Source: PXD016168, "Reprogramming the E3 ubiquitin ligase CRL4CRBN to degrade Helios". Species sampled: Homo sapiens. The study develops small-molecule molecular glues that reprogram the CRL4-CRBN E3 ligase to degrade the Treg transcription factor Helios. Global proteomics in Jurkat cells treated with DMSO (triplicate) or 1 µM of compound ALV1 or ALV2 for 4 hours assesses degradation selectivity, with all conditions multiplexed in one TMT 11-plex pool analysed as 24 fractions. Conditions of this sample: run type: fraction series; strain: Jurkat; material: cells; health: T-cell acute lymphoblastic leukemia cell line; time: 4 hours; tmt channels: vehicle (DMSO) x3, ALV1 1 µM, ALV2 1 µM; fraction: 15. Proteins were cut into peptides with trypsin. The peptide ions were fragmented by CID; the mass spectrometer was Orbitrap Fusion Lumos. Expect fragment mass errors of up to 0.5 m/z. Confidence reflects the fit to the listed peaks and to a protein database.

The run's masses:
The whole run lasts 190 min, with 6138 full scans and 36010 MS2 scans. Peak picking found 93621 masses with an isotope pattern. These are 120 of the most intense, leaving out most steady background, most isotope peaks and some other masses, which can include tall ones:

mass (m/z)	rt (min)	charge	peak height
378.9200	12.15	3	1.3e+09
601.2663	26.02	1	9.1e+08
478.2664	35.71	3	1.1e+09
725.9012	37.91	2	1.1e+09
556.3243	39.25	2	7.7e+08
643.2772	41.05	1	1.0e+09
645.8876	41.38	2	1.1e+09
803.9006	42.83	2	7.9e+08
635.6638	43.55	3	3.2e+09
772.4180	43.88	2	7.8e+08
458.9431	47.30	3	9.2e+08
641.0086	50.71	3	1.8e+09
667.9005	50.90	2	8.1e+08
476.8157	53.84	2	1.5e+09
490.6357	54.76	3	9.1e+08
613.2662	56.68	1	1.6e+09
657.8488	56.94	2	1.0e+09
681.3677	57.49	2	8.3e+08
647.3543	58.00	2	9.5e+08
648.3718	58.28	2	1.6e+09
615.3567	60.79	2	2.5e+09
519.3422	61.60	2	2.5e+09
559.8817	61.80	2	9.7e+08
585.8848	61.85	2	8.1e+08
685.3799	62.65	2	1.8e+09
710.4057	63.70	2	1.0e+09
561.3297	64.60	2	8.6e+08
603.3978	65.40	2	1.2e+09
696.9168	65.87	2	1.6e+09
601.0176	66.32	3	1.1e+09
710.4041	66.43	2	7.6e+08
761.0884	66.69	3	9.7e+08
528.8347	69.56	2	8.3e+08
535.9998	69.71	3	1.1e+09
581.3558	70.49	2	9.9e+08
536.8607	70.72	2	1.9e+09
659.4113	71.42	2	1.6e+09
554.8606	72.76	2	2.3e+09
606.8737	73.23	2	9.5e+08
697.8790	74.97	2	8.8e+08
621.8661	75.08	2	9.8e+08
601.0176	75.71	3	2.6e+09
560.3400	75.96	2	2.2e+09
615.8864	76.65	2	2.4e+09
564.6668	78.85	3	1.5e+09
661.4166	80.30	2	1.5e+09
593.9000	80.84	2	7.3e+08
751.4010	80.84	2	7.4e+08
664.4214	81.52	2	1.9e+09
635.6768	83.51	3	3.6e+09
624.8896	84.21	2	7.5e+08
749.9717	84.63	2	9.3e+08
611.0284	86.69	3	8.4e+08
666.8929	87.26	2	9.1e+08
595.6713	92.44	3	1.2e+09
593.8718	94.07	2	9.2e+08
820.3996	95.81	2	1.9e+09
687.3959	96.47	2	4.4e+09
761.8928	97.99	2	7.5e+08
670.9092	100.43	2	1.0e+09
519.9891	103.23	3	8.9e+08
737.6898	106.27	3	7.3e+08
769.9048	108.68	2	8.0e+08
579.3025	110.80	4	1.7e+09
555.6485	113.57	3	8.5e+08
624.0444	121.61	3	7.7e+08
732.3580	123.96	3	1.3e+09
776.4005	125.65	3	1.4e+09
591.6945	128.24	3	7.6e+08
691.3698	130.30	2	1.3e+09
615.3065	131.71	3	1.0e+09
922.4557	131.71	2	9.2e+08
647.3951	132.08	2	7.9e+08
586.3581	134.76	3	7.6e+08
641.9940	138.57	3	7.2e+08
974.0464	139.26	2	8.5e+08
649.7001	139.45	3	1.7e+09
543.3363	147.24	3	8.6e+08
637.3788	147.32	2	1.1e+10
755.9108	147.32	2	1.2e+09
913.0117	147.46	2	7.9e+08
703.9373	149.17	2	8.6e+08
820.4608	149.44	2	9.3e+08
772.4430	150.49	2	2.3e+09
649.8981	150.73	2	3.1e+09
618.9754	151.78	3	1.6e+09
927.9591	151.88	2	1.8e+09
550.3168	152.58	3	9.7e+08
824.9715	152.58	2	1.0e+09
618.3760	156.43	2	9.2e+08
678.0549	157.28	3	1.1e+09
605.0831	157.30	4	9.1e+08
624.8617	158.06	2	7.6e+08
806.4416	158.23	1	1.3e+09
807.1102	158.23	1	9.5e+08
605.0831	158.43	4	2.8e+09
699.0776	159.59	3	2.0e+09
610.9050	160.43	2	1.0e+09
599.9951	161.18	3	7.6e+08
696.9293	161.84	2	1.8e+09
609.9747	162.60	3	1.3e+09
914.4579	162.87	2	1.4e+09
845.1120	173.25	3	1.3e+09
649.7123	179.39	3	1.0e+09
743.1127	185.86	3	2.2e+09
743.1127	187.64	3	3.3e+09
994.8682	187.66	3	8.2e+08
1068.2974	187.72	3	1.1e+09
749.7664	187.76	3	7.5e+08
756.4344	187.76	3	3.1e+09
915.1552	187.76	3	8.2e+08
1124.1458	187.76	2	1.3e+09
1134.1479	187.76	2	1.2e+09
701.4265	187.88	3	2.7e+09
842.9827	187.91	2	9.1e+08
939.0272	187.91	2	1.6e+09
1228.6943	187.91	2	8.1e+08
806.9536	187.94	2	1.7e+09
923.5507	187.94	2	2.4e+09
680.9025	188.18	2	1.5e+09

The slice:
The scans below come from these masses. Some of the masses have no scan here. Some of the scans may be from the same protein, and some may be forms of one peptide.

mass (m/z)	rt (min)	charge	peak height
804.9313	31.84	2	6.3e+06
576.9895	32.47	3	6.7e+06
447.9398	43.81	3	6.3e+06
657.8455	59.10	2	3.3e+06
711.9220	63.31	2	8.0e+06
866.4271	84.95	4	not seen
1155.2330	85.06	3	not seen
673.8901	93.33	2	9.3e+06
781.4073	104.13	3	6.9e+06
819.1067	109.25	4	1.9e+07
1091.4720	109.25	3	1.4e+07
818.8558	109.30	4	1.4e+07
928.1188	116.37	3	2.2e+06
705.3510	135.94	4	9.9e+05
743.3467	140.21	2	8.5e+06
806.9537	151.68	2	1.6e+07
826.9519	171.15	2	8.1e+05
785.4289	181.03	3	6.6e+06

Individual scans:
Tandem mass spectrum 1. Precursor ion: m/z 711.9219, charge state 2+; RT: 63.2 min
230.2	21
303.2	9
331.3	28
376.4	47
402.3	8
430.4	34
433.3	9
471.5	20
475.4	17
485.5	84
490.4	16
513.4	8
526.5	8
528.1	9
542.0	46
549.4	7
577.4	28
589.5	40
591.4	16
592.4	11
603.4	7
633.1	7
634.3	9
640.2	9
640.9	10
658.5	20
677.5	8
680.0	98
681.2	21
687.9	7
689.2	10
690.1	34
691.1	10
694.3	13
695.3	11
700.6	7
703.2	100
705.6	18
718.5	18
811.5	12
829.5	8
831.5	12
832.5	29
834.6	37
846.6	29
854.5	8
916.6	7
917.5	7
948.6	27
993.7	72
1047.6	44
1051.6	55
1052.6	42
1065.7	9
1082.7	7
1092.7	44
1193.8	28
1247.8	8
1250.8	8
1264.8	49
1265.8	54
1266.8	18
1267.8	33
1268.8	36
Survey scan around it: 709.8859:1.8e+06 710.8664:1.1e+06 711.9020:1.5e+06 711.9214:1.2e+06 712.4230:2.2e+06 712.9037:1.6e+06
Matched peaks: [(303.2, "a1"), (331.3, "b1"), (376.4, "y1"), (402.3, "a2"), (430.4, "b2"), (475.4, "y2"), (549.4, "a3"), (577.4, "b3"), (589.5, "y3"), (677.5, "a4"), (700.6, "y4-18"), (703.2, "prec-18^2"), (705.6, "b4"), (718.5, "y4"), (829.5, "y5-17"), (834.6, "b5"), (846.6, "y5"), (948.6, "b6"), (993.7, "y6"), (1047.6, "b7"), (1092.7, "y7")]
Proposed peptide: (tmt)-TVFQENVK(tmt)
How sure: near certain, 99%
From: E3 ubiquitin-protein ligase HERC2 (HERC2, O95714)

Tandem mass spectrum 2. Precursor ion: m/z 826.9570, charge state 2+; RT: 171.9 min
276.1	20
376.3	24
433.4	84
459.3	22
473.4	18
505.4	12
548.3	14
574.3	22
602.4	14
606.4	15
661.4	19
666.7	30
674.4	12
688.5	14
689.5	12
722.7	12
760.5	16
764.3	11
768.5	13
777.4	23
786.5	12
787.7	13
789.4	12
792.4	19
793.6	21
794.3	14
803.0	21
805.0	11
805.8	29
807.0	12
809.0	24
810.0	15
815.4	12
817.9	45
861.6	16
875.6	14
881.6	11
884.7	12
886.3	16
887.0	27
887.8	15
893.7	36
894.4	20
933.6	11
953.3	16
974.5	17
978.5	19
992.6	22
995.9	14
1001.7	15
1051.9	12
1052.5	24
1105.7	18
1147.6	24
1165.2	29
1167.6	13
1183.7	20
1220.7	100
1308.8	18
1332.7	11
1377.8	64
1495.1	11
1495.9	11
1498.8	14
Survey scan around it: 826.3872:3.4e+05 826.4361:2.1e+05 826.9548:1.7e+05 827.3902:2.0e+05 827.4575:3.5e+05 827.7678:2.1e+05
Matched peaks: [(376.3, "y1"), (433.4, "y2"), (459.3, "b3"), (548.3, "y3"), (606.4, "b4"), (661.4, "y4"), (760.5, "y5"), (792.4, "b5"), (817.9, "prec-18^2"), (861.6, "y6"), (875.6, "b6-18"), (893.7, "b6"), (974.5, "b7-18"), (992.6, "b7"), (1105.7, "b8"), (1220.7, "b9"), (1308.8, "y10")]
Proposed peptide: (tmt)-DGGFWTVIDGK(tmt)
How sure: near certain, 99%
From: E3 ubiquitin-protein ligase HERC2 (HERC2, O95714)

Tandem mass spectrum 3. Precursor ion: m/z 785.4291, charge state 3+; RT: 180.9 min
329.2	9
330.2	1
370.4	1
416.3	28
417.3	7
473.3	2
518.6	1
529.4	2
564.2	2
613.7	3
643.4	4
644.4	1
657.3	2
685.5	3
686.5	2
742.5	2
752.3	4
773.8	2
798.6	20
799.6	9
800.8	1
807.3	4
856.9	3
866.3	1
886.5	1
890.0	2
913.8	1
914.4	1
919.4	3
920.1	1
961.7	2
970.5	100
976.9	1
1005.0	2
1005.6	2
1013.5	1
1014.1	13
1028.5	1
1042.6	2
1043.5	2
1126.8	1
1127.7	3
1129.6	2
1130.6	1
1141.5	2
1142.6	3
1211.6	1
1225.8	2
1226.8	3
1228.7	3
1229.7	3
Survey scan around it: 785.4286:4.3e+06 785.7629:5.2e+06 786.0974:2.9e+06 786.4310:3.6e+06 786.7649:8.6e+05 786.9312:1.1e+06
Matched peaks: [(329.2, "y3"), (416.3, "y4"), (417.3, "y4 M+1"), (473.3, "a3"), (613.7, "b10^2"), (643.4, "y6"), (644.4, "y6 M+1"), (685.5, "b5"), (686.5, "b5 M+1"), (742.5, "y7"), (798.6, "b6"), (799.6, "b6 M+1"), (1042.6, "y10"), (1129.6, "y11"), (1130.6, "y11 M+1"), (1225.8, "b10"), (1228.7, "y12"), (1229.7, "y12 M+1")]
Proposed peptide: (tmt)-ALSALLPC(cam)AVSGNEVNISPGR
How sure: near certain, 99%
From: E3 ubiquitin-protein ligase HERC2 (HERC2, O95714)

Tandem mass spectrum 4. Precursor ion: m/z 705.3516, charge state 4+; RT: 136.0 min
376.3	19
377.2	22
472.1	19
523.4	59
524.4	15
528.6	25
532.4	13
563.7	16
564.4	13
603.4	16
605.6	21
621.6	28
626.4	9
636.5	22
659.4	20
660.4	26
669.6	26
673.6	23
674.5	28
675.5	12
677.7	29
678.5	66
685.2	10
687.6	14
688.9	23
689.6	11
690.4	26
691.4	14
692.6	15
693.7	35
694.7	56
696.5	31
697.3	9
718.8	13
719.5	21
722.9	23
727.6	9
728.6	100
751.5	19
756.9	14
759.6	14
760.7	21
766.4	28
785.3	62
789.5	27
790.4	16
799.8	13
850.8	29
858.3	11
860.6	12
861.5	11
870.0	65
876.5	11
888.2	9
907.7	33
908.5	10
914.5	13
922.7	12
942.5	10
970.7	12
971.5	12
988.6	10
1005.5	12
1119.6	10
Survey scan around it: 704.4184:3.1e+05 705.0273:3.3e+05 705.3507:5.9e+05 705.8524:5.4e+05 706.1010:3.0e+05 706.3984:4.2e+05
Matched peaks: [(376.3, "y1"), (523.4, "y2"), (524.4, "y2 M+1"), (603.4, "b3"), (636.5, "y3"), (674.5, "b4"), (675.5, "b4 M+1"), (727.6, "y10^2"), (728.6, "b17^3"), (751.5, "y4"), (785.3, "y11^2"), (789.5, "b5 or b12^2"), (850.8, "y12^2"), (876.5, "b6"), (907.7, "y13^2"), (922.7, "b14^2"), (1005.5, "b7"), (1119.6, "b8")]
Proposed peptide: (tmt)-ELMADSENMDVLHESHDIFK(tmt)
How sure: near certain, 99%
From: E3 ubiquitin-protein ligase HERC2 (HERC2, O95714)

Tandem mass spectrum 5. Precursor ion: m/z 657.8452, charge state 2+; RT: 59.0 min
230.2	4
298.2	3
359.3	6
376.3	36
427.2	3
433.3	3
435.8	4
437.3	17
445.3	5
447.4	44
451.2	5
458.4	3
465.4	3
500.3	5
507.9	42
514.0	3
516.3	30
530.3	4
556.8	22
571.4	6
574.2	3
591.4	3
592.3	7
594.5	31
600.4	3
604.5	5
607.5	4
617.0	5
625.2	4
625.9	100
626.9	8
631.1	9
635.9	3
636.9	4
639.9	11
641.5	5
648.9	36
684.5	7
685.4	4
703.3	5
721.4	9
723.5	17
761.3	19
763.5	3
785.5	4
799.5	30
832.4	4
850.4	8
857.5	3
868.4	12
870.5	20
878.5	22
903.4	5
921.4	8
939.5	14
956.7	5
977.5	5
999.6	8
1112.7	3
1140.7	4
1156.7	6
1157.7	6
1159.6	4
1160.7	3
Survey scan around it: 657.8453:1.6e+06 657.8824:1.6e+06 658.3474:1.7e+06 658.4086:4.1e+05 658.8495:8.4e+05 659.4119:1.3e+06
Matched peaks: [(298.2, "b3-18"), (359.3, "y1-17"), (376.3, "y1"), (435.8, "y5^2"), (445.3, "b4"), (447.4, "y2"), (500.3, "y6^2"), (556.8, "y7^2"), (574.2, "b5-18"), (592.3, "b5"), (594.5, "y3"), (607.5, "y8^2"), (648.9, "prec-18^2"), (703.3, "b6-18"), (721.4, "b6"), (723.5, "y4"), (850.4, "b7-18"), (868.4, "b7"), (870.5, "y5"), (921.4, "b8-18"), (939.5, "b8"), (999.6, "y6"), (1112.7, "y7")]
Proposed peptide: TTLEM(ox)EFAK(tmt)
How sure: near certain, 99%
From: Rho GTPase-activating protein 45 (ARHGAP45, Q92619)

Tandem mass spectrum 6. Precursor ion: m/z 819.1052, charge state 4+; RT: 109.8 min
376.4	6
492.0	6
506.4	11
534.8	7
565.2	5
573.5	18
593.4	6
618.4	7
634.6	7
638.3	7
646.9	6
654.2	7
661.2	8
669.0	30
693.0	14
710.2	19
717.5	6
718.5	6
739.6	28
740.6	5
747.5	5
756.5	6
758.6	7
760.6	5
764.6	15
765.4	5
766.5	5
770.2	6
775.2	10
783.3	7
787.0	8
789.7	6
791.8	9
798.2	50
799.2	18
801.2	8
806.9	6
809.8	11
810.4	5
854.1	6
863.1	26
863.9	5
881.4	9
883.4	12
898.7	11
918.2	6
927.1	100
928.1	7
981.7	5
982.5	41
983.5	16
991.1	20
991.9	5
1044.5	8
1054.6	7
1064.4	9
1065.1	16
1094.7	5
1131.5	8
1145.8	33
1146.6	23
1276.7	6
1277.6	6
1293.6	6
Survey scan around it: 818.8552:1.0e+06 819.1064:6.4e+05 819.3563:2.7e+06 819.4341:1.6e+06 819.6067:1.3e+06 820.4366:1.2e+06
Matched peaks: [(376.4, "y1"), (573.5, "b7^2"), (661.2, "y14^3"), (710.2, "y15^3"), (718.5, "y9^2"), (739.6, "b10^2"), (764.6, "y16^3"), (775.2, "b11^2"), (863.1, "y11^2"), (883.4, "b5"), (898.7, "y12^2"), (927.1, "y13^2"), (982.5, "b6"), (983.5, "b6 M+1"), (991.1, "y14^2"), (1064.4, "y15^2"), (1145.8, "b7 or y16^2")]
Proposed peptide: (tmt)-EC(cam)NSYVYFQGAEC(cam)EEC(cam)C(cam)LAC(cam)HK(tmt) at M+1
How sure: very likely, 95%
From: Rho GTPase-activating protein 45 (ARHGAP45, Q92619)

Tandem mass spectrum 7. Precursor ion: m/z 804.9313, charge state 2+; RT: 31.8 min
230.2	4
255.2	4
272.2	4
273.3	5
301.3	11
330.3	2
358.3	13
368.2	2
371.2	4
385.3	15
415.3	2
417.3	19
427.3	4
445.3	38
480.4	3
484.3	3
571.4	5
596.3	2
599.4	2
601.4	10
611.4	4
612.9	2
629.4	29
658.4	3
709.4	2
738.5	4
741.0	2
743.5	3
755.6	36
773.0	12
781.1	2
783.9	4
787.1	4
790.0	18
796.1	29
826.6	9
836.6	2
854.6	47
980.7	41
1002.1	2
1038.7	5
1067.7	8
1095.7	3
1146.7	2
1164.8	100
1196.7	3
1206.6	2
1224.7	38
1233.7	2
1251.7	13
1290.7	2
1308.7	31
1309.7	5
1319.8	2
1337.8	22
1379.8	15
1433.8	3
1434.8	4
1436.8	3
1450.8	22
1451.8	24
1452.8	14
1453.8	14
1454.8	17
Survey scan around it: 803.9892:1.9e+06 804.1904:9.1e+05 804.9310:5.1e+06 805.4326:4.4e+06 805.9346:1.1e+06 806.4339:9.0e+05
Matched peaks: [(255.2, "y2-17"), (272.2, "y2"), (273.3, "a1"), (301.3, "b1"), (330.3, "a2"), (358.3, "b2"), (385.3, "y3"), (417.3, "a3"), (427.3, "b3-18"), (445.3, "b3"), (571.4, "y5"), (601.4, "a5"), (611.4, "b5-18"), (629.4, "b5"), (658.4, "y6"), (738.5, "y7-17"), (755.6, "y7"), (796.1, "prec-18^2"), (826.6, "a7"), (836.6, "b7-18"), (854.6, "b7"), (980.7, "y9"), (1038.7, "b9"), (1067.7, "y10"), (1095.7, "b10"), (1146.7, "y11-18"), (1164.8, "y11"), (1196.7, "a11"), (1206.6, "b11-18"), (1224.7, "b11"), (1233.7, "y12-18"), (1251.7, "y12"), (1290.7, "y13-18"), (1308.7, "y13"), (1319.8, "b12-18"), (1337.8, "b12"), (1434.8, "b13")]
Proposed peptide: (tmt)-AGSPSPQPSGELPR
How sure: near certain, 99%
From: Rho GTPase-activating protein 45 (ARHGAP45, Q92619)

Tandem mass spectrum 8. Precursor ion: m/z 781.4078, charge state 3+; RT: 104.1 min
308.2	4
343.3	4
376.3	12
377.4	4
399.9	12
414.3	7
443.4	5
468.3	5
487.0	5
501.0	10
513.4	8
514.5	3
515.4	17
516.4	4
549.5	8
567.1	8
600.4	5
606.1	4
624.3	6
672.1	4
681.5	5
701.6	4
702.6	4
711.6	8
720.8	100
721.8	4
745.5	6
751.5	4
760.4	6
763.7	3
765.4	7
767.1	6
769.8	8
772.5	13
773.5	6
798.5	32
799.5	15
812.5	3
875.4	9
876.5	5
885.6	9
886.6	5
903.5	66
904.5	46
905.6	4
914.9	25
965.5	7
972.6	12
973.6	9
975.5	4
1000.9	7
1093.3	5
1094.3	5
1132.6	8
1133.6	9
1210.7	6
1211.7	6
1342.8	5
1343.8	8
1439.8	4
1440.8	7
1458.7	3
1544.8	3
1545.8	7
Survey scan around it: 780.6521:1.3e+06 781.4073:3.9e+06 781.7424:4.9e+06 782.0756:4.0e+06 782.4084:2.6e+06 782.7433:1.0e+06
Matched peaks: [(343.3, "b1"), (376.3, "y1"), (377.4, "y1 M+1"), (399.9, "y5^2"), (414.3, "b2"), (487.0, "y7^2"), (501.0, "b7^2"), (513.4, "y2"), (514.5, "y2 M+1"), (515.4, "b3"), (516.4, "b3 M+1"), (549.5, "b8^2"), (567.1, "y8^2"), (600.4, "y3"), (606.1, "b9^2"), (672.1, "y10^2"), (701.6, "y4"), (720.8, "y11^2"), (772.5, "b5"), (773.5, "b5 M+1"), (798.5, "y5"), (799.5, "y5 M+1"), (812.5, "b13-18^2"), (875.4, "a6"), (885.6, "y6"), (886.6, "y6 M+1"), (903.5, "b6"), (904.5, "b6 M+1"), (914.9, "y14^2"), (972.6, "y7"), (973.6, "y7 M+1"), (1132.6, "y8"), (1210.7, "b9"), (1342.8, "y10"), (1544.8, "b12")]
Proposed peptide: (tmt)-LATPC(cam)MPPLC(cam)SSPTSHK(tmt)
How sure: near certain, 99%
From: E3 ubiquitin-protein ligase HERC2 (HERC2, O95714)

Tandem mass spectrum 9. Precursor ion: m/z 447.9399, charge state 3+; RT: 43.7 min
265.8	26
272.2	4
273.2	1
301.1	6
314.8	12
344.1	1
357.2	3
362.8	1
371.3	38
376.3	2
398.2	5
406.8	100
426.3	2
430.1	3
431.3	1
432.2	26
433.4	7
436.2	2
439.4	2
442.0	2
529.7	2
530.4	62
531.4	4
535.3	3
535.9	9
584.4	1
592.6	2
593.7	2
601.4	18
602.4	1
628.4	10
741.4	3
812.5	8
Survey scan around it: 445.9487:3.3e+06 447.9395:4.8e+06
Matched peaks: [(265.8, "y3^2"), (301.1, "y4^2"), (314.8, "b3^2"), (371.3, "b4^2"), (406.8, "b5^2"), (426.3, "y6^2"), (530.4, "y3"), (531.4, "y3 M+1"), (601.4, "y4"), (602.4, "y4 M+1"), (628.4, "b3"), (741.4, "b4"), (812.5, "b5")]
Proposed peptide: (tmt)-FNHLAPGK(tmt)
How sure: near certain, 99%
From: E3 ubiquitin-protein ligase HERC2 (HERC2, O95714)

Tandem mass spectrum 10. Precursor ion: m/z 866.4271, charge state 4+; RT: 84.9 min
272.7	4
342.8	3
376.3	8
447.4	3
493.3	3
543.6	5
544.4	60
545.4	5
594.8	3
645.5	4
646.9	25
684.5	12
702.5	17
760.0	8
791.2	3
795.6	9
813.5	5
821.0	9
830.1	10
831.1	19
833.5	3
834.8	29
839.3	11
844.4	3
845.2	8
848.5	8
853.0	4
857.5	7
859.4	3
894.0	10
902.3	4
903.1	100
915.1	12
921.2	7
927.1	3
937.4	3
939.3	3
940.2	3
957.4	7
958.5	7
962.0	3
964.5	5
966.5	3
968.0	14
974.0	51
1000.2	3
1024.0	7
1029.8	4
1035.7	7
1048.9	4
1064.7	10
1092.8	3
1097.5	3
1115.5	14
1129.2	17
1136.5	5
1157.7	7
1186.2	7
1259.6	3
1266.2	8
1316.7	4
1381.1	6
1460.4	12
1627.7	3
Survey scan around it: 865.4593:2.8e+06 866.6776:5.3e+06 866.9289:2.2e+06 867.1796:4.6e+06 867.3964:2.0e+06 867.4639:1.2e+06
Matched peaks: [(272.7, "y3^2"), (376.3, "y1"), (447.4, "y2"), (544.4, "y3"), (545.4, "y3 M+1"), (645.5, "y4"), (646.9, "b10^2"), (684.5, "y5-18"), (702.5, "y5"), (760.0, "b12^2"), (795.6, "b13^2"), (813.5, "y6-18"), (830.1, "y14^2"), (831.1, "b14^2"), (859.4, "b15^2"), (894.0, "b16-18^2"), (903.1, "b16^2"), (937.4, "y17^2"), (966.5, "b7"), (1000.2, "b18^2"), (1064.7, "b19^2"), (1129.2, "b20^2"), (1136.5, "b9"), (1157.7, "b21^2"), (1186.2, "b22^2"), (1266.2, "b23^2"), (1316.7, "b24^2"), (1381.1, "b25^2"), (1460.4, "b27^2")]
Proposed peptide: (tmt)-SSFNVSDVARPEAAGSPPEEGGC(cam)TEGTPAK(tmt)
How sure: near certain, 99%
From: Rho GTPase-activating protein 45 (ARHGAP45, Q92619)

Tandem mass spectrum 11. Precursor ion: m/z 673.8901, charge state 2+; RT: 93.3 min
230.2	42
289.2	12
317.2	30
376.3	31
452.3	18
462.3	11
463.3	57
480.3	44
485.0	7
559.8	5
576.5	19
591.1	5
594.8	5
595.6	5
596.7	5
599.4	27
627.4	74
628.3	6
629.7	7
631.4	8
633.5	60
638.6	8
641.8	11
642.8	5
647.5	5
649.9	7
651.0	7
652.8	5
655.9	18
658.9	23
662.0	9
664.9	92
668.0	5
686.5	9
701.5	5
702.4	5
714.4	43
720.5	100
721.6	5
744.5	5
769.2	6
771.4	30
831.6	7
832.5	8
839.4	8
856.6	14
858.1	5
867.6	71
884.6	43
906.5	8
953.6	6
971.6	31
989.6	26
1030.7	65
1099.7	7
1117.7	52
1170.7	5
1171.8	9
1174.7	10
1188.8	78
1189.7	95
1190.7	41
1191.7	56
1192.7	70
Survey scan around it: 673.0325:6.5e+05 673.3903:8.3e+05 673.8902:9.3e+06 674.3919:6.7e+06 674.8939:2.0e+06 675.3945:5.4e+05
Matched peaks: [(289.2, "a1"), (317.2, "b1"), (376.3, "y1"), (452.3, "a2"), (462.3, "b2-18"), (463.3, "y2"), (480.3, "b2"), (576.5, "y3"), (599.4, "a3"), (627.4, "b3"), (628.3, "b3 M+1"), (633.5, "y4"), (664.9, "prec-18^2"), (714.4, "b4"), (720.5, "y5"), (721.6, "y5 M+1"), (771.4, "b5"), (867.6, "y6"), (884.6, "b6"), (953.6, "b7-18"), (971.6, "b7"), (1030.7, "y7")]
Proposed peptide: (tmt)-SYFSGLSK(tmt)
How sure: near certain, 99%
From: 5-aminolevulinate synthase, non-specific, mitochondrial (ALAS1, P13196)

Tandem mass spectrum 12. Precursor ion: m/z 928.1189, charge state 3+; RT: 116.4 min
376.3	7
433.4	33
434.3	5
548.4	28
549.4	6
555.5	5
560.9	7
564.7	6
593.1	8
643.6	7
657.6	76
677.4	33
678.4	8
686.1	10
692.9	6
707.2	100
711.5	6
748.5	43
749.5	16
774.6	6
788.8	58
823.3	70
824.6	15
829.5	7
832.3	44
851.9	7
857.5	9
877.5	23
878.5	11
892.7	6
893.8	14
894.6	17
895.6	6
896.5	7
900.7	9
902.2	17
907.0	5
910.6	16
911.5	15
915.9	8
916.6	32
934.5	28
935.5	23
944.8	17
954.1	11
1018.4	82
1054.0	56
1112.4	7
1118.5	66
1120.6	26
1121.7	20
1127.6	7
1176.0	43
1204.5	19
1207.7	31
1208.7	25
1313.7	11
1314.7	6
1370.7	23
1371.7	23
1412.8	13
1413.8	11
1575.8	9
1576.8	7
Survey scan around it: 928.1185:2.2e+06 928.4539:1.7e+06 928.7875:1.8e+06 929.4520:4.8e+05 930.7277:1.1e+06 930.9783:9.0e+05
Matched peaks: [(376.3, "y1"), (433.4, "y2"), (434.3, "y2 M+1"), (548.4, "y3"), (549.4, "y3 M+1"), (560.9, "y8^2"), (593.1, "b9^2"), (657.6, "b10^2"), (677.4, "y4"), (678.4, "y4 M+1"), (686.1, "y10^2"), (707.2, "b11^2"), (711.5, "b4"), (748.5, "y5"), (749.5, "y5 M+1"), (788.8, "b12^2"), (832.3, "b13^2"), (877.5, "y6"), (878.5, "y6 M+1"), (894.6, "b6-17"), (895.6, "b6-17 M+1"), (915.9, "b14-18^2"), (934.5, "y7"), (944.8, "b15-18^2"), (1018.4, "b16^2"), (1118.5, "b18^2"), (1120.6, "y8"), (1121.7, "y8 M+1"), (1127.6, "b8"), (1176.0, "b19^2"), (1204.5, "b20^2"), (1207.7, "y9"), (1313.7, "b10"), (1314.7, "b10 M+1"), (1370.7, "y10"), (1371.7, "y10 M+1"), (1412.8, "b11"), (1413.8, "b11 M+1"), (1575.8, "b12"), (1576.8, "b12 M+1")]
Proposed peptide: (tmt)-HC(cam)LALSSEGEVYSWGEAEDGK(tmt)
How sure: near certain, 99%
From: E3 ubiquitin-protein ligase HERC2 (HERC2, O95714)

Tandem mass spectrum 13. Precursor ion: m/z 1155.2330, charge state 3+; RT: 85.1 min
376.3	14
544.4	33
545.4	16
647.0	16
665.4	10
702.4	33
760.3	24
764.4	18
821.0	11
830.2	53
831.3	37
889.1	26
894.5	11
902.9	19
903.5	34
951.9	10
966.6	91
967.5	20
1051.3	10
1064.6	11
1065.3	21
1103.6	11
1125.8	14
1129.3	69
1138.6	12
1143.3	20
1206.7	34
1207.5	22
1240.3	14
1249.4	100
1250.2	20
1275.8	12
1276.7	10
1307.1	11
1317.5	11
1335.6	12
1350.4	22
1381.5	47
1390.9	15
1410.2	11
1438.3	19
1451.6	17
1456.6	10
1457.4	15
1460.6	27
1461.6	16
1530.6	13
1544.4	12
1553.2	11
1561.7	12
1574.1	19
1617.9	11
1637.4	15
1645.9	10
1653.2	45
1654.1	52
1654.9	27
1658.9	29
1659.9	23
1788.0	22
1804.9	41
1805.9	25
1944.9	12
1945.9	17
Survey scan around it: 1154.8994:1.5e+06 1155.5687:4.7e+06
Matched peaks: [(376.3, "y1"), (544.4, "y3"), (545.4, "y3 M+1"), (647.0, "b10^2"), (665.4, "b4"), (702.4, "y5"), (760.3, "b12^2"), (764.4, "b5"), (830.2, "y14^2"), (902.9, "b16^2"), (951.9, "b17^2"), (966.6, "b7"), (967.5, "b7 M+1"), (1064.6, "b19^2"), (1129.3, "b20^2"), (1206.7, "y10"), (1240.3, "y23-18^2"), (1249.4, "y23^2"), (1275.8, "b10-17"), (1276.7, "b10-17 M+1"), (1307.1, "y24^2"), (1335.6, "y11"), (1350.4, "y25^2"), (1381.5, "b25^2"), (1390.9, "y26-18^2"), (1456.6, "y27^2"), (1460.6, "b27^2"), (1530.6, "y28^2"), (1544.4, "b29^2"), (1561.7, "y13"), (1574.1, "y29^2"), (1658.9, "y14"), (1659.9, "y14 M+1"), (1804.9, "b16"), (1805.9, "b16 M+1"), (1944.9, "y18"), (1945.9, "y18 M+1")]
Proposed peptide: (tmt)-SSFNVSDVARPEAAGSPPEEGGC(cam)TEGTPAK(tmt) at M+1
How sure: very likely, 85%
From: Rho GTPase-activating protein 45 (ARHGAP45, Q92619)

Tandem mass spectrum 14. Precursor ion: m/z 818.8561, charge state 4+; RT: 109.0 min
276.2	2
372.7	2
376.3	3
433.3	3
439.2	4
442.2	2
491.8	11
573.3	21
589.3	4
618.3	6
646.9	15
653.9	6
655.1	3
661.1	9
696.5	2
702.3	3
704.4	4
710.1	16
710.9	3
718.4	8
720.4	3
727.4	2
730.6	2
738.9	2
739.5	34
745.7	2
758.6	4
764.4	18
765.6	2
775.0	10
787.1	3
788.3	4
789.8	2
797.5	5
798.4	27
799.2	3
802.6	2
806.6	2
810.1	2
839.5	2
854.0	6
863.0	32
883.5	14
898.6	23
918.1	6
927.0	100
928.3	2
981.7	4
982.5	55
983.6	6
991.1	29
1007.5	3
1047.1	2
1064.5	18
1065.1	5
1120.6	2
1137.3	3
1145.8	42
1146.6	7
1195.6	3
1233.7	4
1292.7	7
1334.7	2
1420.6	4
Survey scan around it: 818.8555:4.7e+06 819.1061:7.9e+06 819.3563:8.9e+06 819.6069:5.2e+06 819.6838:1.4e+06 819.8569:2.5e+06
Matched peaks: [(376.3, "y1"), (491.8, "b6^2"), (573.3, "b7^2"), (646.9, "b8^2"), (653.9, "y8^2"), (661.1, "y14^3"), (702.3, "b4-18"), (718.4, "y9^2"), (720.4, "b4"), (739.5, "b10^2"), (764.4, "y16^3"), (775.0, "b11^2"), (798.4, "y10^2"), (839.5, "y5-18"), (863.0, "y11^2"), (883.5, "b5"), (898.6, "y12^2"), (927.0, "y13^2"), (982.5, "b6"), (983.6, "b6 M+1"), (991.1, "y14^2"), (1064.5, "y15^2"), (1145.8, "b7"), (1146.6, "b7 M+1"), (1195.6, "y17^2"), (1292.7, "b8"), (1420.6, "b9")]
Proposed peptide: (tmt)-EC(cam)NSYVYFQGAEC(cam)EEC(cam)C(cam)LAC(cam)HK(tmt)
How sure: near certain, 99%
From: Rho GTPase-activating protein 45 (ARHGAP45, Q92619)

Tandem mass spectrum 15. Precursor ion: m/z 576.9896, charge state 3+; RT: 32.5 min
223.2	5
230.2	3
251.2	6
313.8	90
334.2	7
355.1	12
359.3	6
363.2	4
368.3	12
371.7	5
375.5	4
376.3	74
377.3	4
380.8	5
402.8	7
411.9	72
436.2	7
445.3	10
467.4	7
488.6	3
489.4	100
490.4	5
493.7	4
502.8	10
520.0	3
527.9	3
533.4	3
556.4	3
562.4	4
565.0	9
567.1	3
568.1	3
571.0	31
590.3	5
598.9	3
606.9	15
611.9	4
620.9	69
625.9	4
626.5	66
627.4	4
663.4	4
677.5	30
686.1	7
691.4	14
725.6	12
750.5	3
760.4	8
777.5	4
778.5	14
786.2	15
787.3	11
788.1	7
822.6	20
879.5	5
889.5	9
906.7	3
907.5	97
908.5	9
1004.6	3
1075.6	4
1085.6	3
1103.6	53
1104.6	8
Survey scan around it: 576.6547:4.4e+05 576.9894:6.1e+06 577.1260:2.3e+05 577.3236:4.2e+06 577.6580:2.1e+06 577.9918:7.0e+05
Matched peaks: [(313.8, "y3^2"), (376.3, "y1"), (377.3, "y1 M+1"), (411.9, "y5^2"), (445.3, "b7-18^2"), (489.4, "y2"), (490.4, "y2 M+1"), (502.8, "b8^2"), (520.0, "y7^2"), (533.4, "b3"), (598.9, "y9^2"), (620.9, "b10^2"), (626.5, "y3"), (627.4, "y3 M+1"), (663.4, "a5"), (677.5, "b11^2"), (686.1, "y11^2"), (691.4, "b5"), (725.6, "y4"), (760.4, "b6-18"), (778.5, "b6"), (822.6, "y5"), (889.5, "b7-18"), (907.5, "b7"), (908.5, "b7 M+1"), (1004.6, "b8"), (1085.6, "b9-18"), (1103.6, "b9"), (1104.6, "b9 M+1")]
Proposed peptide: (tmt)-ESSGTSEPVHLK(tmt)
How sure: near certain, 99%
From: Ras GTPase-activating protein 2 (RASA2, Q15283)

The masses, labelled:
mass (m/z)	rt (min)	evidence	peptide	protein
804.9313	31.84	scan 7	(tmt)-AGSPSPQPSGELPR	ARHGAP45
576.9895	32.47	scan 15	(tmt)-ESSGTSEPVHLK(tmt)	RASA2
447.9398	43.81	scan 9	(tmt)-FNHLAPGK(tmt)	HERC2
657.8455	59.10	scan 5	TTLEM(ox)EFAK(tmt)	ARHGAP45
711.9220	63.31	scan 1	(tmt)-TVFQENVK(tmt)	HERC2
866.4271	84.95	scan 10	(tmt)-SSFNVSDVARPEAAGSPPEEGGC(cam)TEGTPAK(tmt)	ARHGAP45
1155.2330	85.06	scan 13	(tmt)-SSFNVSDVARPEAAGSPPEEGGC(cam)TEGTPAK(tmt) at M+1	ARHGAP45
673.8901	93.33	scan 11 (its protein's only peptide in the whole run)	(tmt)-SYFSGLSK(tmt)	ALAS1 (rests on one peptide)
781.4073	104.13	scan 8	(tmt)-LATPC(cam)MPPLC(cam)SSPTSHK(tmt)	HERC2
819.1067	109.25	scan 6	(tmt)-EC(cam)NSYVYFQGAEC(cam)EEC(cam)C(cam)LAC(cam)HK(tmt) at M+1	ARHGAP45
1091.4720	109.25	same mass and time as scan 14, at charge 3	(tmt)-EC(cam)NSYVYFQGAEC(cam)EEC(cam)C(cam)LAC(cam)HK(tmt)	ARHGAP45
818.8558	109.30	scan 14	(tmt)-EC(cam)NSYVYFQGAEC(cam)EEC(cam)C(cam)LAC(cam)HK(tmt)	ARHGAP45
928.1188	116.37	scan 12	(tmt)-HC(cam)LALSSEGEVYSWGEAEDGK(tmt)	HERC2
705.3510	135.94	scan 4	(tmt)-ELMADSENMDVLHESHDIFK(tmt)	HERC2
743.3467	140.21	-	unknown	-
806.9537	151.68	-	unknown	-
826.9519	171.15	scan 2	(tmt)-DGGFWTVIDGK(tmt)	HERC2
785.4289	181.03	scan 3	(tmt)-ALSALLPC(cam)AVSGNEVNISPGR	HERC2

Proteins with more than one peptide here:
- Scans 1, 2, 3, 4, 8, 9 and 12: 7 peptides of E3 ubiquitin-protein ligase HERC2 (HERC2, O95714). These scans cover residues 157-164, 403-419, 907-927, 1171-1178, 1221-1231, 3907-3926 and 4050-4070 of its 4834 residues.
- Scans 5, 6, 7, 10, 13 and 14: 4 peptides of Rho GTPase-activating protein 45 (ARHGAP45, Q92619). These scans cover residues 21-34, 307-315, 577-606 and 716-737 of its 1136 residues.